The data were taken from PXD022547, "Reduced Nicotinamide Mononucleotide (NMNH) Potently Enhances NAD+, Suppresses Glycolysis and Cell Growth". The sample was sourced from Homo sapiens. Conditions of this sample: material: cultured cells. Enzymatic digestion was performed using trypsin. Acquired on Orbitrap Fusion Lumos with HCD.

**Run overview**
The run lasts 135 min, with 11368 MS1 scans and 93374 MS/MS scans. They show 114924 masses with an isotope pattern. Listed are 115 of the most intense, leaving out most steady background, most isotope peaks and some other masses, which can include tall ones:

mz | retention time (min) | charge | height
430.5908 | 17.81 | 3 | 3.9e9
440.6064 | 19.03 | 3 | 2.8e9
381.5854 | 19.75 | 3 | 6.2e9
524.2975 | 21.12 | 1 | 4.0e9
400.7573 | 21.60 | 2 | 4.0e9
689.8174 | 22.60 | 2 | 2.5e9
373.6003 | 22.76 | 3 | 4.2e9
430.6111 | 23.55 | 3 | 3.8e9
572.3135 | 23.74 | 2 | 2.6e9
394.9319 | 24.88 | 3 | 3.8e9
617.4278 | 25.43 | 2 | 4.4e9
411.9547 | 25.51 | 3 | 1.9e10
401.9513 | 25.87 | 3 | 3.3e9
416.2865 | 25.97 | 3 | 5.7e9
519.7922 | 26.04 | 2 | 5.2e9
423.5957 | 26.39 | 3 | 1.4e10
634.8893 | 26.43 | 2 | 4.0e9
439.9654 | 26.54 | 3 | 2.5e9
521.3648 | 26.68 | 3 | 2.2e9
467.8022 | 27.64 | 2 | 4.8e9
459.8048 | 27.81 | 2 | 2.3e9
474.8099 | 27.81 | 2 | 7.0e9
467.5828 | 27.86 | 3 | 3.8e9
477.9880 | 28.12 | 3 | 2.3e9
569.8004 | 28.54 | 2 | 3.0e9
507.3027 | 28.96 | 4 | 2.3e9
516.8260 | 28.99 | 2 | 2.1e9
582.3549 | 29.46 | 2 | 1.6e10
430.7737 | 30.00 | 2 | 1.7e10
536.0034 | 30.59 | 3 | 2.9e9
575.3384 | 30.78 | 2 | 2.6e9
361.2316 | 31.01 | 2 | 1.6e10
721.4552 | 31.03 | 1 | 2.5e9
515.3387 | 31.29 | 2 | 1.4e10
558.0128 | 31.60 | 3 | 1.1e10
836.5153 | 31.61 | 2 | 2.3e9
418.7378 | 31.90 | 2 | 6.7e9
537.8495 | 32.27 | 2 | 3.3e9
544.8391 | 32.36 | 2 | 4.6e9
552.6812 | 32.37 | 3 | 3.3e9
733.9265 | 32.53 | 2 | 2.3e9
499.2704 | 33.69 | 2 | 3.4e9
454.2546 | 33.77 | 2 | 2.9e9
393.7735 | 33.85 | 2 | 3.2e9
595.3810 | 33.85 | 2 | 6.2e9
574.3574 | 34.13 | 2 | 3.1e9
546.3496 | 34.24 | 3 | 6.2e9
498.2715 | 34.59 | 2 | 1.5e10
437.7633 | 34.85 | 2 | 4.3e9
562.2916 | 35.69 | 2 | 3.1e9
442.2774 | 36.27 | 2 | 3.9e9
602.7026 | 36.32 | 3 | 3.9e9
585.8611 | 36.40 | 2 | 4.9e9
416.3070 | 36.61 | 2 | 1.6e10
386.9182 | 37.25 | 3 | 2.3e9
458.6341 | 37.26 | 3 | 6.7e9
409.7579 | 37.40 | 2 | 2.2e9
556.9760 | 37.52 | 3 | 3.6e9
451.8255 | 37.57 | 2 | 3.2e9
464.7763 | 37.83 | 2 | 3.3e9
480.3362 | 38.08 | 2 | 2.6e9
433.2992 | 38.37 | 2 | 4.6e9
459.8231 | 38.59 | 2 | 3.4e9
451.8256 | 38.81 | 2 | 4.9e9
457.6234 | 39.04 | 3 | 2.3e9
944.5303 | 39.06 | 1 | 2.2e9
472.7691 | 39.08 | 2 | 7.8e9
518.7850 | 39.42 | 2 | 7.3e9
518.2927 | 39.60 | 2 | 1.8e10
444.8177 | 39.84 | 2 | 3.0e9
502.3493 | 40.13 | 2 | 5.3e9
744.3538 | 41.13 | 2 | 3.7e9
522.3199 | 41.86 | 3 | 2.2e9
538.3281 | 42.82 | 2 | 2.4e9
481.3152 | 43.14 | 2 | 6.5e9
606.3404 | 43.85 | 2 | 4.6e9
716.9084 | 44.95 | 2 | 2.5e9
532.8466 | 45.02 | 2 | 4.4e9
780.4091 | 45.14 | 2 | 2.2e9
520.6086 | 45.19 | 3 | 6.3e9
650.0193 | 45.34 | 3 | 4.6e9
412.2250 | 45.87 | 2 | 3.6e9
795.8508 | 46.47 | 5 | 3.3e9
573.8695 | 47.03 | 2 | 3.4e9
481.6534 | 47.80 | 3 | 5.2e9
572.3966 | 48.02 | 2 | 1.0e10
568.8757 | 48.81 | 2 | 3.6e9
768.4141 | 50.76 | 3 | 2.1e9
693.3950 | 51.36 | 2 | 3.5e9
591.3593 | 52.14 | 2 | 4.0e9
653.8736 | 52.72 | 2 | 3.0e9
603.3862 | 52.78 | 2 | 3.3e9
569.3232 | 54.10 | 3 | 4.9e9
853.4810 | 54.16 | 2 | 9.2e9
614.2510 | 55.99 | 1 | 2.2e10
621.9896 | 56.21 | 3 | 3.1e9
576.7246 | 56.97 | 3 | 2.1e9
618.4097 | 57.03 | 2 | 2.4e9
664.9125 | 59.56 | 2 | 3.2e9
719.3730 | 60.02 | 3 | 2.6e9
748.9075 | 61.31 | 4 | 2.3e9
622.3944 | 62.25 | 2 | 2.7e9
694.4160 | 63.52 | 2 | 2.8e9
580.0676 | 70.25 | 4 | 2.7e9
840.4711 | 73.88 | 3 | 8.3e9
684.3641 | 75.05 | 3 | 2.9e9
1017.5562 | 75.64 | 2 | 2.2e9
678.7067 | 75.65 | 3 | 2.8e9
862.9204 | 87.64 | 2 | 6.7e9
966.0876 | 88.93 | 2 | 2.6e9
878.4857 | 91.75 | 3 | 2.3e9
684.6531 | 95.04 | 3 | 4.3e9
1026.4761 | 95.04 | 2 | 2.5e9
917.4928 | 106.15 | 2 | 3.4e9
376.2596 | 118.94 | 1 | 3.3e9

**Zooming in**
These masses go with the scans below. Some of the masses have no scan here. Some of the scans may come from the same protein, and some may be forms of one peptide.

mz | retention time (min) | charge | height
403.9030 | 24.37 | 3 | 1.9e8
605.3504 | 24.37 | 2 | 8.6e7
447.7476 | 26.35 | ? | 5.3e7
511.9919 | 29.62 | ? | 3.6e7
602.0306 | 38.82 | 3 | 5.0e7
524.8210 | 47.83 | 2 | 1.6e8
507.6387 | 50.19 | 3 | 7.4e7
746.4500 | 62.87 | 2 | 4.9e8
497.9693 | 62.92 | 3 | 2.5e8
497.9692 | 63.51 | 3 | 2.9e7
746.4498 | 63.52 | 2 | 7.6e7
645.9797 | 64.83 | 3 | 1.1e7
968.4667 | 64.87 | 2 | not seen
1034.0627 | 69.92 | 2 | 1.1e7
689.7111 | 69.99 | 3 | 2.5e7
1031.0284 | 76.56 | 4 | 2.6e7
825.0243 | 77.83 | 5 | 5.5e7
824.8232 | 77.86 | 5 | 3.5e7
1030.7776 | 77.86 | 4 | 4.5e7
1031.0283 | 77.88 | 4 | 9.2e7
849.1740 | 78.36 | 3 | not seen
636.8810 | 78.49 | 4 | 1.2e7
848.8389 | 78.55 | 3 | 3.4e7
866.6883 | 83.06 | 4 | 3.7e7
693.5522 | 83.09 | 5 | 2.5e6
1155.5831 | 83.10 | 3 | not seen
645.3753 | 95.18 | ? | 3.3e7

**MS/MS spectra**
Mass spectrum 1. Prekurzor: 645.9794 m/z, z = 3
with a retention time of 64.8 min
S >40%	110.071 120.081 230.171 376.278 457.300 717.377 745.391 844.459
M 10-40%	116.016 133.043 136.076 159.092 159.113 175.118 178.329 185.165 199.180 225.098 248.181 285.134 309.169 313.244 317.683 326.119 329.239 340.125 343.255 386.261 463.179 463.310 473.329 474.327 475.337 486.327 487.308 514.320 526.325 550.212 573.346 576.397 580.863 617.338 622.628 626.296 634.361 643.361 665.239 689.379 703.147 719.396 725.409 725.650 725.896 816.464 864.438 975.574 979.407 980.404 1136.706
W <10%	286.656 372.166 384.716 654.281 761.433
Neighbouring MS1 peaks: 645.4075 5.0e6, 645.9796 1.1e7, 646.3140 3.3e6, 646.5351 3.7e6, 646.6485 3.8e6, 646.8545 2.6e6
Best match: [+229.1629]-LNC[+57.0215]QVIGASVDSHFC[+57.0215] [99%]
Protein: Peroxiredoxin-1 (PRDX1, Q06830)
Marked peaks: {"H immonium": 110.07, "F immonium": 120.08, "C(cam) immonium": 133.04, "intact tag": 230.17, "y2": 326.12, "int(DSH)": 340.13, "b1": 343.26, "int(SHF)": 372.17, "b2": 457.30, "y3": 463.18, "y4": 550.21, "b3": 617.34, "y5": 665.24, "b4": 745.39, "a5": 816.46, "b5": 844.46, "y9": 979.41}

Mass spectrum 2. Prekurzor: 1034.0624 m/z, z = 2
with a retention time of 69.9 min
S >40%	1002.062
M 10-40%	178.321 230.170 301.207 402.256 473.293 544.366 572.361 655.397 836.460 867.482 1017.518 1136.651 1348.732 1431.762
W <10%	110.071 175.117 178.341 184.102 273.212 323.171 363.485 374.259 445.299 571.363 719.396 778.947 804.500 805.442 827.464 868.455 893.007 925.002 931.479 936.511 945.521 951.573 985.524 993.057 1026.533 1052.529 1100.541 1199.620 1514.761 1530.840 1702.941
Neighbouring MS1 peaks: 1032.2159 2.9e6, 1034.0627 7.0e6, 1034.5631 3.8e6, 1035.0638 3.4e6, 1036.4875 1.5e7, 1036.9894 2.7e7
Best match: [+229.1629]-ATAVM[+15.9949]PDGQFK[+229.1629]DISL [99%]
Protein: Peroxiredoxin-1 (PRDX1, Q06830)
Marked peaks: {"intact tag": 230.17, "a1": 273.21, "b1": 301.21, "a2": 374.26, "b2": 402.26, "a3": 445.30, "b3": 473.29, "a4": 544.37, "b4": 572.36, "b5-CH4SO": 655.40, "b5": 719.40, "y5": 804.50, "b7-CH4SO": 867.48, "b12^2": 868.46, "b13^2": 925.00, "b7": 931.48, "y6": 951.57, "parent-CH4SO^2": 1002.06, "y8": 1136.65, "b10-CH4SO": 1199.62, "y10": 1348.73, "y11-CH4SO": 1431.76, "y12-CH4SO": 1530.84}

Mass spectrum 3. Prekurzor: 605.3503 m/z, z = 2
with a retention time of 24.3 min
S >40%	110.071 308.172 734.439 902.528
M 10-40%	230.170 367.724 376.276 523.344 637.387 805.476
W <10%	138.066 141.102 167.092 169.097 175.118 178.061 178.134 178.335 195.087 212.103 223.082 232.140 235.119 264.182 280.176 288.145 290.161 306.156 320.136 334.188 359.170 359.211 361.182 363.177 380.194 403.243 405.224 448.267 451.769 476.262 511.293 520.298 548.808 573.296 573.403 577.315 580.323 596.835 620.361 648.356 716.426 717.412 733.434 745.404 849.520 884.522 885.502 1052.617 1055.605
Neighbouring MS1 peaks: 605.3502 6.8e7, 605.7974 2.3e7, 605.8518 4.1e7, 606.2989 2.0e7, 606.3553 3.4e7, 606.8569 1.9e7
Best match: IGHPAPNFK[+229.1629] [99%]
Protein: Peroxiredoxin-1 (PRDX1, Q06830)
Marked peaks: {"H immonium": 110.07, "int(PA-CO)": 141.10, "int(GH-CO)": 167.09, "int(PA)": 169.10, "int(GH)": 195.09, "int(PN)": 212.10, "intact tag": 230.17, "int(HP)": 235.12, "a3": 280.18, "b3-H2O": 290.16, "int(HPA)": 306.16, "b3": 308.17, "int(PNF)": 359.17, "y4-NH3^2": 359.21, "int(GHPA)": 363.18, "y4^2": 367.72, "y1": 376.28, "int(PAPN)": 380.19, "y5^2": 403.24, "b4": 405.22, "a5": 448.27, "y6^2": 451.77, "b5": 476.26, "y7^2": 520.30, "y2": 523.34, "y8^2": 548.81, "parent-NH3^2": 596.84, "y3-NH3": 620.36, "y3": 637.39, "y4-H2O": 716.43, "y4-NH3": 717.41, "y4": 734.44, "y5": 805.48, "y6-NH3": 885.50, "y6": 902.53}

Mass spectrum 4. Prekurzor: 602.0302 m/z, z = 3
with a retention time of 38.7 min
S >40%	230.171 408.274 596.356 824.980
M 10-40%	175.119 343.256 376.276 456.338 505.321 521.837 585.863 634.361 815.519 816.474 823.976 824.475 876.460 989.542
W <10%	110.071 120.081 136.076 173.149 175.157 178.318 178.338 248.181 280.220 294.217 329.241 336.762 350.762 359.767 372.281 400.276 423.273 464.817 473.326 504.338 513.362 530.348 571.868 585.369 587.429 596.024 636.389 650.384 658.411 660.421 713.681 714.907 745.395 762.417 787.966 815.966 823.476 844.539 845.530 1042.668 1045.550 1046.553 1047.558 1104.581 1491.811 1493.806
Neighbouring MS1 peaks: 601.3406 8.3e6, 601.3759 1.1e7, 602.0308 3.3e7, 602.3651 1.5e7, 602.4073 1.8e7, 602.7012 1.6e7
Best match: [+229.1629]-K[+229.1629]LDLNQEEK[+229.1629] [99%]
Protein: DNA repair protein XRCC1 (XRCC1, P18887)
Marked peaks: {"intact tag": 230.17, "b1^2": 294.22, "b2^2": 350.76, "y1": 376.28, "b3^2": 408.27, "b4^2": 464.82, "y2": 505.32, "b5^2": 521.84, "b6^2": 585.86, "b1": 587.43, "parent-H2O^3": 596.02, "parent-NH3^3": 596.36, "y3": 634.36, "b7^2": 650.38, "b8^2": 714.91, "y4-NH3": 745.40, "y4": 762.42, "y5": 876.46, "y6": 989.54, "b5": 1042.67, "y7": 1104.58}

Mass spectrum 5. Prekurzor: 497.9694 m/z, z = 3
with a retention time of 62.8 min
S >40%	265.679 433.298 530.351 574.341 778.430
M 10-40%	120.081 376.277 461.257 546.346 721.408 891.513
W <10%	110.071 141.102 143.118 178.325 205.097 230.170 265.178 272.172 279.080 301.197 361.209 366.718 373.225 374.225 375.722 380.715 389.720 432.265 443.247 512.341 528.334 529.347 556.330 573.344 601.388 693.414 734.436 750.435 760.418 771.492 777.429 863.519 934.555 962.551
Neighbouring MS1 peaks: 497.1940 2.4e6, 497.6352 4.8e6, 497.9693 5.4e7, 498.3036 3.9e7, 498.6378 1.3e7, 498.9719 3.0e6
Best match: [+229.1629]-GSSIFGLAPGK[+229.1629] [99%]
Protein: Alkaline phosphatase, placental type (ALPP, P05187) (or a close relative)
Marked peaks: {"F immonium": 120.08, "int(FG)": 205.10, "intact tag": 230.17, "y3^2": 265.68, "y4^2": 301.20, "b2": 374.23, "y1": 376.28, "y2": 433.30, "b3-H2O": 443.25, "b3": 461.26, "y3-H2O": 512.34, "y3": 530.35, "a4": 546.35, "b4-H2O": 556.33, "b4": 574.34, "y4": 601.39, "a5": 693.41, "b5": 721.41, "a6": 750.44, "b6-H2O": 760.42, "y6": 771.49, "b6": 778.43, "a7": 863.52, "b7": 891.51, "a8": 934.56, "b8": 962.55}

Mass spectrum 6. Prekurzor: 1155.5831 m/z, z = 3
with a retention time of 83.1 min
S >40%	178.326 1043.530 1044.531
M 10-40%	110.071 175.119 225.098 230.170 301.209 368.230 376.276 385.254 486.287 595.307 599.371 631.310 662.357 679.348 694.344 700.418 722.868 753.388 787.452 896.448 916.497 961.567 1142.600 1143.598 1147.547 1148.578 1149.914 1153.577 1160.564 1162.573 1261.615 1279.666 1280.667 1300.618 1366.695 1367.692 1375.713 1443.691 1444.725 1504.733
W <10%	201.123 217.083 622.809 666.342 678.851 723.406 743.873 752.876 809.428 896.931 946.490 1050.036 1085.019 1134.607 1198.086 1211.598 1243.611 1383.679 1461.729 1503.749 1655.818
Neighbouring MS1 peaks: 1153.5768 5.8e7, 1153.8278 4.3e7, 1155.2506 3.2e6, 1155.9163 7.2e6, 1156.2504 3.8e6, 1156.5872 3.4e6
Best match: [+229.1629]-AGQLTSEEDTLSLVTADHSHVFSFGGYPLR via the M+1 peak [99%]
Protein: Alkaline phosphatase, placental type (ALPP, P05187) (or a close relative)
Marked peaks: {"H immonium": 110.07, "y1": 175.12, "int(LS)": 201.12, "int(SE)": 217.08, "int(HS)": 225.10, "intact tag": 230.17, "b1": 301.21, "y3-NH3": 368.23, "y3": 385.25, "b3": 486.29, "b4": 599.37, "y6": 662.36, "b5": 700.42, "y13-NH3^2": 743.87, "b6": 787.45, "y7": 809.43, "b7": 916.50, "y9": 1043.53, "y9 iso1": 1044.53, "y10": 1142.60, "y10 iso1": 1143.60, "b9": 1160.56, "b10-H2O": 1243.61, "b10": 1261.62, "y11": 1279.67, "y11 iso1": 1280.67, "y12": 1366.70, "y12 iso1": 1367.69, "b12": 1461.73, "y13": 1503.75}

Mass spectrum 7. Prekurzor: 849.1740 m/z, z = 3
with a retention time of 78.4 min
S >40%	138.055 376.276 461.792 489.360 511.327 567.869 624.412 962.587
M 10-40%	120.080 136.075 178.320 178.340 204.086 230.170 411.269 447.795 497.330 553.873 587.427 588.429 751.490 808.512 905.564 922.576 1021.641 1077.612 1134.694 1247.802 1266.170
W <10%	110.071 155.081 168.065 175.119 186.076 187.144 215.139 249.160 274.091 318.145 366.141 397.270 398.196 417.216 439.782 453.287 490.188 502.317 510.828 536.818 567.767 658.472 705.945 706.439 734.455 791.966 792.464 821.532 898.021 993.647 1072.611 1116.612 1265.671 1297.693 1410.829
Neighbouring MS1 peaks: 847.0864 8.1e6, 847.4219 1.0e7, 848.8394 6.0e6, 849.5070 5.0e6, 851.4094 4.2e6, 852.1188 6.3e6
Best match: [+229.1629]-K[+229.1629]AYTVLLYGN[+0.9840]GPGYVLK[+229.1629] via the M+1 peak [90%]
Protein: Alkaline phosphatase, placental type (ALPP, P05187) (or a close relative)
Marked peaks: {"Y immonium": 136.08, "int(GP)": 155.08, "intact tag": 230.17, "int(PGY)": 318.15, "y1": 376.28, "b3^2": 411.27, "int(PGYV)": 417.22, "y6^2": 453.29, "b4^2": 461.79, "y2": 489.36, "b5-H2O^2": 502.32, "b5^2": 511.33, "b6^2": 567.87, "b1": 587.43, "y3": 588.43, "b7^2": 624.41, "b2": 658.47, "b8^2": 705.95, "b9^2": 734.46, "y4": 751.49, "b10^2": 791.97, "b10^2 iso1": 792.46, "y5": 808.51, "b3": 821.53, "y6": 905.56, "b4": 922.58, "y7": 962.59, "a5": 993.65, "b5": 1021.64, "y8": 1077.61, "b7": 1247.80, "y10": 1297.69}

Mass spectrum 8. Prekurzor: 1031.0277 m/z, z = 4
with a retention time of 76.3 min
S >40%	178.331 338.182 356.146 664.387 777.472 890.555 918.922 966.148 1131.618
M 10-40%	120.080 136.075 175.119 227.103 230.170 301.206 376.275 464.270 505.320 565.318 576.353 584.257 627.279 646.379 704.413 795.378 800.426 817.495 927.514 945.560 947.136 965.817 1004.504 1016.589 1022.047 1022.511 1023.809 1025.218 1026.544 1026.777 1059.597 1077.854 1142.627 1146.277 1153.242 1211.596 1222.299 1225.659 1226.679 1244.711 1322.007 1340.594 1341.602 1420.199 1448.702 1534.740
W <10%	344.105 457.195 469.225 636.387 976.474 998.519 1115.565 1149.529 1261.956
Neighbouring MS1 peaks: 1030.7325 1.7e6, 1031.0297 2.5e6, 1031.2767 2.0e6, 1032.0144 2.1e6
Best match: [+229.1629]-AYTVLLYGN[+0.9840]GPGYVLK[+229.1629]DGARPDVTESESGSPEYR via the M+1 peak [90%]
Protein: Alkaline phosphatase, placental type (ALPP, P05187) (or a close relative)
Marked peaks: {"Y immonium": 136.08, "y1": 175.12, "intact tag": 230.17, "b1": 301.21, "y2": 338.18, "b2": 464.27, "b3": 565.32, "a4": 636.39, "b4-H2O": 646.38, "b4": 664.39, "b5": 777.47, "b6": 890.56, "y17^2": 918.92, "b22^3": 927.51, "y25^3": 965.82, "y25^3 iso1": 966.15, "b17^2": 1142.63, "y20^2": 1211.60, "b9": 1225.66, "y12": 1340.59, "y12 iso1": 1341.60}

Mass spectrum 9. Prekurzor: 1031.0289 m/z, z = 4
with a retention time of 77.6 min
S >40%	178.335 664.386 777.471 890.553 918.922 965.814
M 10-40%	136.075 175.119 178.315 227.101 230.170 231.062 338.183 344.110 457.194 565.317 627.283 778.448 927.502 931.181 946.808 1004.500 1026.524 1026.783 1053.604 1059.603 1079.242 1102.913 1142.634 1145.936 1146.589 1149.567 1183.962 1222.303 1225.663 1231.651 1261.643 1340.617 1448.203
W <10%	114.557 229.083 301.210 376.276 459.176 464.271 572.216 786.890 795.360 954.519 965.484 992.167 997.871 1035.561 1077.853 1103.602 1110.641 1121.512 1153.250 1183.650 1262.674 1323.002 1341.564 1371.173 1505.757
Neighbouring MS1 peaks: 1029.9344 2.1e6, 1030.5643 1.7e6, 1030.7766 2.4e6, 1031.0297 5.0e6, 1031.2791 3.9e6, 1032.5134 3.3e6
Best match: [+229.1629]-AYTVLLYGN[+0.9840]GPGYVLK[+229.1629]DGARPDVTESESGSPEYR via the M+1 peak [90%]
Protein: Alkaline phosphatase, placental type (ALPP, P05187) (or a close relative)
Marked peaks: {"Y immonium": 136.08, "y1": 175.12, "int(PE)": 227.10, "intact tag": 230.17, "b1": 301.21, "y2": 338.18, "b2": 464.27, "b3": 565.32, "b4": 664.39, "b5": 777.47, "y7": 795.36, "b6": 890.55, "y17^2": 918.92, "b22^3": 927.50, "y24^3": 946.81, "y25^3": 965.81, "parent-NH3^4": 1026.52, "parent-NH3^4 iso1": 1026.78, "b8": 1110.64, "b17^2": 1142.63, "b9": 1225.66, "b32^3": 1261.64, "y23^2": 1371.17, "y25^2": 1448.20}

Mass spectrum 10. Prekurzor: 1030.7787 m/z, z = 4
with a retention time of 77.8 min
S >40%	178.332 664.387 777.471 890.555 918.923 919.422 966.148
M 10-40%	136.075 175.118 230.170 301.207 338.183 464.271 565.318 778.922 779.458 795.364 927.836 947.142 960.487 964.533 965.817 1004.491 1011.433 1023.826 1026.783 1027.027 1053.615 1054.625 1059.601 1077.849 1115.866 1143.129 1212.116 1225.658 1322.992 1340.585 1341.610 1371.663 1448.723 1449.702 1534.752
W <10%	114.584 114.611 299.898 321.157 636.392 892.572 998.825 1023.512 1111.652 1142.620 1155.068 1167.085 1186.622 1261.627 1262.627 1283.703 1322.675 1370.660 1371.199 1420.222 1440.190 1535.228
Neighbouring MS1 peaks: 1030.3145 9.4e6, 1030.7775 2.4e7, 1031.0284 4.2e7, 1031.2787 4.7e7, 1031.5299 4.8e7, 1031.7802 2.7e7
Best match: [+229.1629]-AYTVLLYGN[+0.9840]GPGYVLK[+229.1629]DGARPDVTESESGSPEYR [90%]
Protein: Alkaline phosphatase, placental type (ALPP, P05187) (or a close relative)
Marked peaks: {"Y immonium": 136.08, "y1": 175.12, "intact tag": 230.17, "b1": 301.21, "y2-NH3": 321.16, "y2": 338.18, "b2": 464.27, "b3": 565.32, "a4": 636.39, "b4": 664.39, "b5": 777.47, "y7": 795.36, "b6": 890.56, "y17^2": 918.92, "y17^2 iso1": 919.42, "y25^3": 965.82, "y25^3 iso1": 966.15, "y9": 1011.43, "b7": 1053.62, "b7 iso1": 1054.63, "y19^2": 1155.07, "b9": 1225.66, "y12": 1340.59}

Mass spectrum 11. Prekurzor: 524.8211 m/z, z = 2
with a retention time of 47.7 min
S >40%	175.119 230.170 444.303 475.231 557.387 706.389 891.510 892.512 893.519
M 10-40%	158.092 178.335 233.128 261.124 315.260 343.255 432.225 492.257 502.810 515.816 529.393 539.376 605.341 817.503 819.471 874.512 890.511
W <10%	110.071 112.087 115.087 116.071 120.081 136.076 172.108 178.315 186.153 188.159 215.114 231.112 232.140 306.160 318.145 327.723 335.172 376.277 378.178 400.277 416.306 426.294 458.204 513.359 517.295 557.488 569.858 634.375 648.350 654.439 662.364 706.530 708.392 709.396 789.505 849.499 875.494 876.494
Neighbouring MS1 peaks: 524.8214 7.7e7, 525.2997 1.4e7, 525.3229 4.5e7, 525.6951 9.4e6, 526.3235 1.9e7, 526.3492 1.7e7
Best match: [+229.1629]-ITIPYGR [99%]
Protein: Nuclear RNA export factor 1 (NXF1, Q9UBU9)
Marked peaks: {"R-NH3 immonium": 112.09, "Y immonium": 136.08, "y1-NH3": 158.09, "y1": 175.12, "y2-NH3": 215.11, "intact tag": 230.17, "y2": 232.14, "int(PY-CO)": 233.13, "int(PY)": 261.12, "a1": 315.26, "int(PYG)": 318.15, "b1": 343.26, "y3-NH3": 378.18, "a2": 416.31, "b2-H2O": 426.29, "b2": 444.30, "y4-NH3": 475.23, "y4": 492.26, "parent-H2O^2": 515.82, "a3": 529.39, "b3-H2O": 539.38, "b3": 557.39, "y5": 605.34, "b4": 654.44, "y6": 706.39, "a5": 789.51, "b5": 817.50}

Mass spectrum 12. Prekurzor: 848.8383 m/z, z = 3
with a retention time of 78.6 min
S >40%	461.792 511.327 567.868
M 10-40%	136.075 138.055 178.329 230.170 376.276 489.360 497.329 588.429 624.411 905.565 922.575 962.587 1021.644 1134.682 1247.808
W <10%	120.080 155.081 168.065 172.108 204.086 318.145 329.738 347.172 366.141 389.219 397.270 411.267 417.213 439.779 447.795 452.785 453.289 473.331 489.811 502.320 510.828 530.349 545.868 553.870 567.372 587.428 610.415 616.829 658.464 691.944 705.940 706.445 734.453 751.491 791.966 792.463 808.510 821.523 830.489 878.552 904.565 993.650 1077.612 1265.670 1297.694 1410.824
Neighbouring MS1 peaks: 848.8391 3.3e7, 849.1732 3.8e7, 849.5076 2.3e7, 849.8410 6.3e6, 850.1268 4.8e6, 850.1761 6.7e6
Best match: [+229.1629]-K[+229.1629]AYTVLLYGN[+0.9840]GPGYVLK[+229.1629] [99%]
Protein: Alkaline phosphatase, placental type (ALPP, P05187) (or a close relative)
Marked peaks: {"Y immonium": 136.08, "int(GP)": 155.08, "intact tag": 230.17, "int(PGY)": 318.15, "b2^2": 329.74, "y1": 376.28, "b3^2": 411.27, "int(PGYV)": 417.21, "b4-H2O^2": 452.79, "y6^2": 453.29, "b4^2": 461.79, "y2": 489.36, "b5-H2O^2": 502.32, "b5^2": 511.33, "b6^2": 567.87, "b1": 587.43, "y3": 588.43, "b7^2": 624.41, "b2": 658.46, "b8^2": 705.94, "b8^2 iso1": 706.45, "b9^2": 734.45, "y4": 751.49, "b10^2": 791.97, "b10^2 iso1": 792.46, "y5": 808.51, "b3": 821.52, "b4-H2O": 904.57, "y6": 905.57, "b4": 922.58, "y7": 962.59, "a5": 993.65, "b5": 1021.64, "y8": 1077.61, "b7": 1247.81, "y10": 1297.69}

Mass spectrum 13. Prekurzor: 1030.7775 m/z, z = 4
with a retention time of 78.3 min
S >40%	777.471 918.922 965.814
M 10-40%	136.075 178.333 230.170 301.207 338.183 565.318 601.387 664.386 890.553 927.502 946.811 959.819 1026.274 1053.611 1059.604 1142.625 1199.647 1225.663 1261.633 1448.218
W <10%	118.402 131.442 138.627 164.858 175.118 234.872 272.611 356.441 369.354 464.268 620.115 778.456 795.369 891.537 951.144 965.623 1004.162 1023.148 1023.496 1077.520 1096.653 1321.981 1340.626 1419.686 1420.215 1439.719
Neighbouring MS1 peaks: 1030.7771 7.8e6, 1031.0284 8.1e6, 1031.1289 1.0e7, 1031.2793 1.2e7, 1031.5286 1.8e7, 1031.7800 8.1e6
Same precursor as scan 10 and at about the same time. Recurring here: that scan's b6, b7, b9, y1, y2, y7, y17^2 and y25^3.
Best match: [+229.1629]-AYTVLLYGN[+0.9840]GPGYVLK[+229.1629]DGARPDVTESESGSPEYR [90%]
Protein: Alkaline phosphatase, placental type (ALPP, P05187) (or a close relative)
Marked peaks: {"Y immonium": 136.08, "y1": 175.12, "intact tag": 230.17, "b1": 301.21, "y2": 338.18, "b2": 464.27, "b3": 565.32, "b4": 664.39, "b5": 777.47, "y7": 795.37, "b6": 890.55, "y17^2": 918.92, "b22^3": 927.50, "y24^3": 946.81, "y25^3": 965.81, "y26^3": 1004.16, "y27^3": 1023.15, "parent-H2O^4": 1026.27, "b7": 1053.61, "y28^3": 1077.52, "b17^2": 1142.63, "b9": 1225.66, "b32^3": 1261.63, "y24^2": 1419.69, "y25-NH3^2": 1439.72, "y25^2": 1448.22}

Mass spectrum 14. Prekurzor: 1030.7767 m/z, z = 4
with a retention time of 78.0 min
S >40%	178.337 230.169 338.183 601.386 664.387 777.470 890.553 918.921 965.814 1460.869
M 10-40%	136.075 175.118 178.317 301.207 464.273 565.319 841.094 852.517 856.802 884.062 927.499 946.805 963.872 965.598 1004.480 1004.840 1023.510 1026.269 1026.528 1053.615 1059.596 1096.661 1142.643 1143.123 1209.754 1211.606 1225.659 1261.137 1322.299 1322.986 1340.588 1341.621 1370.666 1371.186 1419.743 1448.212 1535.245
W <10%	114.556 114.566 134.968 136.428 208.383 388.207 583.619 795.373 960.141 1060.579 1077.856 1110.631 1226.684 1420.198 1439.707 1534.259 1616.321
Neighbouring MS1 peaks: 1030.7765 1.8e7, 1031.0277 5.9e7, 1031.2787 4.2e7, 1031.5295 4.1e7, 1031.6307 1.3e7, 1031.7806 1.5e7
The same precursor as scan 13 and at about the same time. The peaks in common include scan 13's b22^3, y1, y2, y7, y17^2, y24^3, y25^2 and y25^3.
Best match: [+229.1629]-AYTVLLYGN[+0.9840]GPGYVLK[+229.1629]DGARPDVTESESGSPEYR [98%]
Protein: Alkaline phosphatase, placental type (ALPP, P05187) (or a close relative)
Marked peaks: {"Y immonium": 136.08, "y1": 175.12, "intact tag": 230.17, "b1": 301.21, "y2": 338.18, "b2": 464.27, "b3": 565.32, "b4": 664.39, "b5": 777.47, "y7": 795.37, "y21^3": 841.09, "b20^3": 856.80, "b6": 890.55, "y17^2": 918.92, "b22^3": 927.50, "y24^3": 946.81, "y25^3": 965.81, "parent-H2O^4": 1026.27, "parent-NH3^4": 1026.53, "b7": 1053.62, "b8": 1110.63, "b17^2": 1142.64, "y20^2": 1211.61, "b9": 1225.66, "y21^2": 1261.14, "y12": 1340.59, "y23^2": 1371.19, "b12-NH3": 1419.74, "y25-NH3^2": 1439.71, "y25^2": 1448.21, "y27^2": 1534.26}

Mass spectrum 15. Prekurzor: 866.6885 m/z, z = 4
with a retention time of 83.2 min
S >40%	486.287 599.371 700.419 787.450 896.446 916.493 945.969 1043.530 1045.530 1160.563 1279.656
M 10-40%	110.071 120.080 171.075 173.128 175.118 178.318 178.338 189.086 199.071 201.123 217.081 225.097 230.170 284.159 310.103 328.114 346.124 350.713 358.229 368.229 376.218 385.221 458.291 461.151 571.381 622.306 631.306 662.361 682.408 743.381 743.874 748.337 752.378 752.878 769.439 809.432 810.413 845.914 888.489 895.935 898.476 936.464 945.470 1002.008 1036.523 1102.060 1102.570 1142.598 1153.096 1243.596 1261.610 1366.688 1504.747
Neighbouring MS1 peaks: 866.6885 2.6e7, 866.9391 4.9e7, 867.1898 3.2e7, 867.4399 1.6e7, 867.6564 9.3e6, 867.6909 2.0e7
Best match: [+229.1629]-AGQLTSEEDTLSLVTADHSHVFSFGGYPLR [99%]
Protein: Alkaline phosphatase, placental type (ALPP, P05187) (or a close relative)
Marked peaks: {"H immonium": 110.07, "F immonium": 120.08, "int(TS-H2O)": 171.08, "int(LS-CO)": 173.13, "y1": 175.12, "int(TS)": 189.09, "int(SE-H2O)": 199.07, "int(LS)": 201.12, "int(SE)": 217.08, "int(HS)": 225.10, "intact tag": 230.17, "int(SEE-H2O)": 328.11, "int(SEE)": 346.12, "b2": 358.23, "y3-NH3": 368.23, "a3": 458.29, "int(SEED)": 461.15, "b3": 486.29, "b4": 599.37, "y6": 662.36, "b5-H2O": 682.41, "b5": 700.42, "y13^2": 752.38, "y13^2 iso1": 752.88, "b6-H2O": 769.44, "b6": 787.45, "y7": 809.43, "y16^2": 895.94, "b7-H2O": 898.48, "b7": 916.49, "y17-H2O^2": 936.46, "y17^2": 945.47, "y17^2 iso1": 945.97, "y18^2": 1002.01, "y19-H2O^2": 1036.52, "y9": 1043.53, "b8": 1045.53, "y20^2": 1102.06, "y20^2 iso1": 1102.57, "y10": 1142.60, "b9": 1160.56, "b10-H2O": 1243.60, "b10": 1261.61, "y11": 1279.66, "y12": 1366.69}

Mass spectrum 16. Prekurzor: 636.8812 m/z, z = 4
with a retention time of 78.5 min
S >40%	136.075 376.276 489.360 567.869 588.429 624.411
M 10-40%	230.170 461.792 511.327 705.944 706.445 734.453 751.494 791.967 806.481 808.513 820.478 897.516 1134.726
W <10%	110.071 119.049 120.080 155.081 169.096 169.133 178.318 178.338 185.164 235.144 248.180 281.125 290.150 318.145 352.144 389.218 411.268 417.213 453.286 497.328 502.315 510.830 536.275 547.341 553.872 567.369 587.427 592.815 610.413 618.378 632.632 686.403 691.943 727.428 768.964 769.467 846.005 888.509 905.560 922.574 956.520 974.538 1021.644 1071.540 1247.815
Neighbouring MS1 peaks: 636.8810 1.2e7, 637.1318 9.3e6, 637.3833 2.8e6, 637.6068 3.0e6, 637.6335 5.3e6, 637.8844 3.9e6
Same neutral mass as scan 12, in a different charge state and at about the same time. Recurring here: scan 12's b10^2, y1, y2, y3, y4, y5, y6 and y6^2.
Best match: [+229.1629]-K[+229.1629]AYTVLLYGN[+0.9840]GPGYVLK[+229.1629] [99%]
Protein: Alkaline phosphatase, placental type (ALPP, P05187) (or a close relative)
Marked peaks: {"Y immonium": 136.08, "int(GP)": 155.08, "intact tag": 230.17, "int(PGY)": 318.15, "y1": 376.28, "b3^2": 411.27, "int(PGYV)": 417.21, "y6^2": 453.29, "b4^2": 461.79, "y2": 489.36, "b5^2": 511.33, "b6^2": 567.87, "b1": 587.43, "y3": 588.43, "b7^2": 624.41, "parent-NH3^4": 632.63, "b8^2": 705.94, "b8^2 iso1": 706.45, "b9^2": 734.45, "y4": 751.49, "b10^2": 791.97, "y5": 808.51, "b11^2": 820.48, "b13-H2O^2": 888.51, "b13^2": 897.52, "y6": 905.56, "b4": 922.57, "b5": 1021.64, "b6": 1134.73, "b7": 1247.82}

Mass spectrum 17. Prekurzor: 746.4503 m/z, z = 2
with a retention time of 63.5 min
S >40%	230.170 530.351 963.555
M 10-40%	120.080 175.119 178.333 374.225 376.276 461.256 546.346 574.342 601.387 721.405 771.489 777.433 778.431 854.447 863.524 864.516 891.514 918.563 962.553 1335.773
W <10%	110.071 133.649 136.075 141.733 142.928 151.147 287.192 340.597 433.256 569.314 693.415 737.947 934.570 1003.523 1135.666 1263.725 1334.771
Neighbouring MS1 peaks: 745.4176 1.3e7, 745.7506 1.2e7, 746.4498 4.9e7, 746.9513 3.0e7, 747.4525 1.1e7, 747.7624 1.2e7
Same neutral mass as scan 5, in a different charge state. Shared peaks include scan 5's b5, b6, b7, b8, y1, y3, y4 and y6.
Best match: [+229.1629]-GSSIFGLAPGK[+229.1629] [99%]
Protein: Alkaline phosphatase, placental type (ALPP, P05187) (or a close relative)
Marked peaks: {"F immonium": 120.08, "intact tag": 230.17, "b1": 287.19, "b2": 374.23, "y1": 376.28, "b3": 461.26, "y3": 530.35, "a4": 546.35, "b4": 574.34, "y4": 601.39, "a5": 693.42, "b5": 721.41, "y6": 771.49, "b6": 778.43, "a7": 863.52, "b7": 891.51, "y7": 918.56, "b8": 962.55, "b8 iso1": 963.56}

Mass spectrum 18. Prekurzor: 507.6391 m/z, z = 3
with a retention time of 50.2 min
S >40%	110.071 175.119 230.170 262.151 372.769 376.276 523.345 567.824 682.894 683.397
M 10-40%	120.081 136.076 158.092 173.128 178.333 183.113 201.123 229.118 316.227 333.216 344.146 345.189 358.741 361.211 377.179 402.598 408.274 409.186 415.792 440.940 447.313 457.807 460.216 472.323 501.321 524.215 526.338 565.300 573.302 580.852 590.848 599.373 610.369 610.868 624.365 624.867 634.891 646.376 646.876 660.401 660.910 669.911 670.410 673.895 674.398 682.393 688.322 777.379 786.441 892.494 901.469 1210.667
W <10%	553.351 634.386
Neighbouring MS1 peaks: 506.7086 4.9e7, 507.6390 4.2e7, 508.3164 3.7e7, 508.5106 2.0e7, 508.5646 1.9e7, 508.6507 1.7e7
Best match: [+229.1629]-MFGPDK[+229.1629]LVR [99%]
Protein: DNA repair protein XRCC1 (XRCC1, P18887)
Marked peaks: {"F immonium": 120.08, "y1-NH3": 158.09, "y1": 175.12, "intact tag": 230.17, "a1": 333.22, "b1": 361.21, "y4^2": 372.77, "b3": 565.30, "b6^2": 567.82, "y8^2": 580.85, "b7^2": 624.37, "b7^2 iso1": 624.87, "b8^2": 673.90, "b5": 777.38}

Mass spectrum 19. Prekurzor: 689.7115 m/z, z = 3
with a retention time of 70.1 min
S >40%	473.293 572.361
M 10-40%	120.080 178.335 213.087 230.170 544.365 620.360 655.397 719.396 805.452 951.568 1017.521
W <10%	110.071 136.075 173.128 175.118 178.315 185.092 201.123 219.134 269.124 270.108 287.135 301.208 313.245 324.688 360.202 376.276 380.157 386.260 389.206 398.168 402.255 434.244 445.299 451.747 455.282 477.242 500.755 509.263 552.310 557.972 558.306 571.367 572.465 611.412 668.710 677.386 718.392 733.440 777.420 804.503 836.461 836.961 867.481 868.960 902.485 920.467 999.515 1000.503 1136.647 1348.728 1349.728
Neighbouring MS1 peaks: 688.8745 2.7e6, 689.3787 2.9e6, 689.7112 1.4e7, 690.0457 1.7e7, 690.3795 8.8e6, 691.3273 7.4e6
Same neutral mass as scan 2, in a different charge state and at about the same time. Recurring here: scan 2's b2, b3, b4, b5, y5, y6, y8 and y10.
Best match: [+229.1629]-ATAVM[+15.9949]PDGQFK[+229.1629]DISL [99%]
Protein: Peroxiredoxin-1 (PRDX1, Q06830)
Marked peaks: {"F immonium": 120.08, "int(PD-CO)": 185.09, "y2-H2O": 201.12, "int(PD)": 213.09, "y2": 219.13, "intact tag": 230.17, "int(PDG)": 270.11, "b1": 301.21, "int(PDGQ)": 398.17, "b2": 402.26, "a3": 445.30, "b3-H2O": 455.28, "b3": 473.29, "a4": 544.37, "b4": 572.36, "int(FK[+229.1629]D)": 620.36, "b5-CH4SO": 655.40, "b5": 719.40, "int(FK[+229.1629]DI)": 733.44, "y5": 804.50, "b7-CH4SO": 867.48, "y6": 951.57, "y8": 1136.65, "y10": 1348.73, "y10 iso1": 1349.73}

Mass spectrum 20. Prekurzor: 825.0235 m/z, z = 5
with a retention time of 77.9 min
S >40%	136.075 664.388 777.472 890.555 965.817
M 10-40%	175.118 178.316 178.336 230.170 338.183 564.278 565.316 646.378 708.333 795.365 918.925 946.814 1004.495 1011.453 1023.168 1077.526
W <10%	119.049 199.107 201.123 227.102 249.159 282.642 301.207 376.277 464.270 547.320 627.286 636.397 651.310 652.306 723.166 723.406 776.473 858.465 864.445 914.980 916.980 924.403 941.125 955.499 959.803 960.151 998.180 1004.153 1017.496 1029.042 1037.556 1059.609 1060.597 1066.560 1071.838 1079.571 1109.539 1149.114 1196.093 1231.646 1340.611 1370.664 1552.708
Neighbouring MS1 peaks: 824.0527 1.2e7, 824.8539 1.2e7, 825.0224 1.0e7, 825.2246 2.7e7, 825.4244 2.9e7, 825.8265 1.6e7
Best match: [+229.1629]-AYTVLLYGN[+0.9840]GPGYVLK[+229.1629]DGARPDVTESESGSPEYR via the M+1 peak [90%]
Protein: Alkaline phosphatase, placental type (ALPP, P05187) (or a close relative)
Marked peaks: {"Y immonium": 136.08, "y1": 175.12, "int(PE-CO)": 199.11, "int(TV)": 201.12, "int(PE)": 227.10, "intact tag": 230.17, "y4^2": 282.64, "b1": 301.21, "y2": 338.18, "b2": 464.27, "y4": 564.28, "b3": 565.32, "a4": 636.40, "b4-H2O": 646.38, "y5": 651.31, "b4": 664.39, "y6": 708.33, "b5": 777.47, "y7": 795.37, "b6": 890.56, "y17^2": 918.93, "y8": 924.40, "y24^3": 946.81, "y25^3": 965.82, "y26^3": 1004.15, "y26^3 iso1": 1004.50, "y27^3": 1023.17, "y28^3": 1077.53, "y12": 1340.61}

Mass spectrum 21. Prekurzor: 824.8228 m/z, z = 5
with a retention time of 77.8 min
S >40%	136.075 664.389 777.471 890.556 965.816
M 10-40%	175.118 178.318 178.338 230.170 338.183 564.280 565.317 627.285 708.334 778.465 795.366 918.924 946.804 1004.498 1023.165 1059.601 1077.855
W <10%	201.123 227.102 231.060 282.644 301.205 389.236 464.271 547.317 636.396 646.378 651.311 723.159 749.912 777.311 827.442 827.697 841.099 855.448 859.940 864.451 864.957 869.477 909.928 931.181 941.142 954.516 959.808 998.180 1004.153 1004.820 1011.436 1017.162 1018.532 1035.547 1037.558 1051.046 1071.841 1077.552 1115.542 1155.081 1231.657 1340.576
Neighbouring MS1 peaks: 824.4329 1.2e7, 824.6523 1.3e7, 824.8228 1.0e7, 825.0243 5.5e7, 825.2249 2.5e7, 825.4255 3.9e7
The same neutral mass as scan 14, in a different charge state and at about the same time. Shared peaks include that scan's y1, y2, y7, y12, y17^2, y21^3, y24^3 and y25^3.
Best match: [+229.1629]-AYTVLLYGN[+0.9840]GPGYVLK[+229.1629]DGARPDVTESESGSPEYR [90%]
Protein: Alkaline phosphatase, placental type (ALPP, P05187) (or a close relative)
Marked peaks: {"Y immonium": 136.08, "y1": 175.12, "int(TV)": 201.12, "int(PE)": 227.10, "intact tag": 230.17, "y4^2": 282.64, "b1": 301.21, "y2": 338.18, "b2": 464.27, "b3-H2O": 547.32, "y4": 564.28, "b3": 565.32, "a4": 636.40, "b4-H2O": 646.38, "y5": 651.31, "b4": 664.39, "y6": 708.33, "b5": 777.47, "y7": 795.37, "y21^3": 841.10, "b6": 890.56, "y17-H2O^2": 909.93, "y17^2": 918.92, "y24^3": 946.80, "y25^3": 965.82, "y26^3": 1004.15, "y9": 1011.44, "y27^3": 1023.17, "y19^2": 1155.08, "y12": 1340.58}

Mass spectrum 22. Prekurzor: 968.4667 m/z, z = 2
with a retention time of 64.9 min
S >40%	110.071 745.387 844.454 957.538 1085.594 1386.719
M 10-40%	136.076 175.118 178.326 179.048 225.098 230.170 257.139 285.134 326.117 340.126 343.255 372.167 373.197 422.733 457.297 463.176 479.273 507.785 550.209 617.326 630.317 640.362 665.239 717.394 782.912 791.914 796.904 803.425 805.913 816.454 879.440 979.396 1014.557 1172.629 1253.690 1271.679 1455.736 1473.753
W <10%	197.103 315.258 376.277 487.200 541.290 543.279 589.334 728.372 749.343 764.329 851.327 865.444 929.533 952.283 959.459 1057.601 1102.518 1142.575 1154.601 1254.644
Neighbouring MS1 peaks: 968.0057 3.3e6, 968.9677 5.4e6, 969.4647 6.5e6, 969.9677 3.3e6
The same neutral mass as scan 1, in a different charge state and at about the same time. Shared peaks include scan 1's b3, b4, b5, y2, y3, y4, y5 and y9.
Best match: [+229.1629]-LNC[+57.0215]QVIGASVDSHFC[+57.0215] [99%]
Protein: Peroxiredoxin-1 (PRDX1, Q06830)
Marked peaks: {"H immonium": 110.07, "y1": 179.05, "int(SH-CO)": 197.10, "int(SH)": 225.10, "intact tag": 230.17, "int(HF-CO)": 257.14, "int(HF)": 285.13, "a1": 315.26, "y2": 326.12, "int(DSH)": 340.13, "b1": 343.26, "int(SHF)": 372.17, "b2": 457.30, "y3": 463.18, "y4": 550.21, "a3": 589.33, "b3": 617.33, "y5": 665.24, "a4": 717.39, "b4": 745.39, "b13-H2O^2": 796.90, "b13^2": 805.91, "a5": 816.45, "b5": 844.45, "y7": 851.33, "b14^2": 879.44, "b6": 957.54, "parent-H2O^2": 959.46, "y9": 979.40, "b7": 1014.56, "a8": 1057.60, "b8": 1085.59, "b9": 1172.63, "b10-H2O": 1253.69, "b11": 1386.72, "b12-H2O": 1455.74, "b12": 1473.75}

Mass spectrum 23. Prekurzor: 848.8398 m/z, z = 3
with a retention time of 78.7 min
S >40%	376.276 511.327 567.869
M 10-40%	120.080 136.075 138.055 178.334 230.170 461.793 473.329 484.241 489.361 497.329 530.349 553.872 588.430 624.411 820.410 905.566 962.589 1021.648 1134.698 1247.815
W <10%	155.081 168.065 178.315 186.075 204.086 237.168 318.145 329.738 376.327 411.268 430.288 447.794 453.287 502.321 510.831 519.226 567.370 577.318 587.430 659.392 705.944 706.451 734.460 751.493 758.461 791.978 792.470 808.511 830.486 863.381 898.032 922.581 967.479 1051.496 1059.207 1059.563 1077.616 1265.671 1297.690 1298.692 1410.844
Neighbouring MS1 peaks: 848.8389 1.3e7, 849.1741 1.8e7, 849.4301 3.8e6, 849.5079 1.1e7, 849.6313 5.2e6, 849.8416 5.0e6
Same neutral mass as scan 16, at another charge and at about the same time. Shared peaks include that scan's b9^2, y1, y2, y3, y4, y5, y6 and y6^2.
Best match: [+229.1629]-K[+229.1629]AYTVLLYGN[+0.9840]GPGYVLK[+229.1629] [99%]
Protein: Alkaline phosphatase, placental type (ALPP, P05187) (or a close relative)
Marked peaks: {"Y immonium": 136.08, "int(GP)": 155.08, "intact tag": 230.17, "int(PGY)": 318.15, "b2^2": 329.74, "y1": 376.28, "b3^2": 411.27, "y6^2": 453.29, "b4^2": 461.79, "y2": 489.36, "b5-H2O^2": 502.32, "b5^2": 511.33, "b6^2": 567.87, "b1": 587.43, "y3": 588.43, "b7^2": 624.41, "b8^2": 705.94, "b8^2 iso1": 706.45, "b9^2": 734.46, "y4": 751.49, "y5": 808.51, "y6": 905.57, "b4": 922.58, "y7": 962.59, "b5": 1021.65, "y8": 1077.62, "b7": 1247.82, "y10": 1297.69, "y10 iso1": 1298.69}

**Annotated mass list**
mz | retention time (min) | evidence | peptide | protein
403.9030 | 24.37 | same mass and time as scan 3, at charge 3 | IGHPAPNFK[+229.1629] | PRDX1
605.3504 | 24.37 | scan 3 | IGHPAPNFK[+229.1629] | PRDX1
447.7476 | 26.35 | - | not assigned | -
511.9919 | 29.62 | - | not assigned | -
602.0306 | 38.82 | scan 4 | [+229.1629]-K[+229.1629]LDLNQEEK[+229.1629] | XRCC1
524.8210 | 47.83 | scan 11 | [+229.1629]-ITIPYGR | NXF1
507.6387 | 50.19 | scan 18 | [+229.1629]-MFGPDK[+229.1629]LVR | XRCC1
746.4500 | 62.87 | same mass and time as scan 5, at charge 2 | [+229.1629]-GSSIFGLAPGK[+229.1629] | ALPP (or a close relative)
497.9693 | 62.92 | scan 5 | [+229.1629]-GSSIFGLAPGK[+229.1629] | ALPP (or a close relative)
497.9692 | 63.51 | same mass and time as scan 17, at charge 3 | [+229.1629]-GSSIFGLAPGK[+229.1629] | ALPP (or a close relative)
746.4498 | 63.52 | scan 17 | [+229.1629]-GSSIFGLAPGK[+229.1629] | ALPP (or a close relative)
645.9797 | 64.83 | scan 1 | [+229.1629]-LNC[+57.0215]QVIGASVDSHFC[+57.0215] | PRDX1
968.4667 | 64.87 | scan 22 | [+229.1629]-LNC[+57.0215]QVIGASVDSHFC[+57.0215] | PRDX1
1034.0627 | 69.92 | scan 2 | [+229.1629]-ATAVM[+15.9949]PDGQFK[+229.1629]DISL | PRDX1
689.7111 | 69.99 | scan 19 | [+229.1629]-ATAVM[+15.9949]PDGQFK[+229.1629]DISL | PRDX1
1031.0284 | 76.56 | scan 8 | [+229.1629]-AYTVLLYGN[+0.9840]GPGYVLK[+229.1629]DGARPDVTESESGSPEYR via the M+1 peak | ALPP (or a close relative)
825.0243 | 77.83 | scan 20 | [+229.1629]-AYTVLLYGN[+0.9840]GPGYVLK[+229.1629]DGARPDVTESESGSPEYR via the M+1 peak | ALPP (or a close relative)
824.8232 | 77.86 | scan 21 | [+229.1629]-AYTVLLYGN[+0.9840]GPGYVLK[+229.1629]DGARPDVTESESGSPEYR | ALPP (or a close relative)
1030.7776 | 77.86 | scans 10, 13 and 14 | [+229.1629]-AYTVLLYGN[+0.9840]GPGYVLK[+229.1629]DGARPDVTESESGSPEYR | ALPP (or a close relative)
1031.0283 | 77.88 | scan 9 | [+229.1629]-AYTVLLYGN[+0.9840]GPGYVLK[+229.1629]DGARPDVTESESGSPEYR via the M+1 peak | ALPP (or a close relative)
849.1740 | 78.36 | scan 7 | [+229.1629]-K[+229.1629]AYTVLLYGN[+0.9840]GPGYVLK[+229.1629] via the M+1 peak | ALPP (or a close relative)
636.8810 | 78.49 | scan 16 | [+229.1629]-K[+229.1629]AYTVLLYGN[+0.9840]GPGYVLK[+229.1629] | ALPP (or a close relative)
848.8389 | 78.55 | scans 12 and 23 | [+229.1629]-K[+229.1629]AYTVLLYGN[+0.9840]GPGYVLK[+229.1629] | ALPP (or a close relative)
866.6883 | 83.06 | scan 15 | [+229.1629]-AGQLTSEEDTLSLVTADHSHVFSFGGYPLR | ALPP (or a close relative)
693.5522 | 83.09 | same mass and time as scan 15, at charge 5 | [+229.1629]-AGQLTSEEDTLSLVTADHSHVFSFGGYPLR | ALPP (or a close relative)
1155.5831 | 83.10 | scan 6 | [+229.1629]-AGQLTSEEDTLSLVTADHSHVFSFGGYPLR via the M+1 peak | ALPP (or a close relative)
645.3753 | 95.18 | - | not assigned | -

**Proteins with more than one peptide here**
- Scans 1, 2, 3, 19 and 22: 3 peptides of Peroxiredoxin-1 (PRDX1, Q06830). These scans cover residues 8-31 and 69-83 of its 199 residues.
- Scans 4 and 18: 2 peptides of DNA repair protein XRCC1 (XRCC1, P18887). These scans cover residues 110-118 and 247-255 of its 633 residues.
- Scans 5, 6, 7, 8, 9, 10, 12, 13, 14, 15, 16, 17, 20, 21 and 23: 4 peptides of Alkaline phosphatase, placental type (ALPP, P05187). These scans cover residues 363-403 and 408-442 of its 535 residues. Each could also come from a close relative.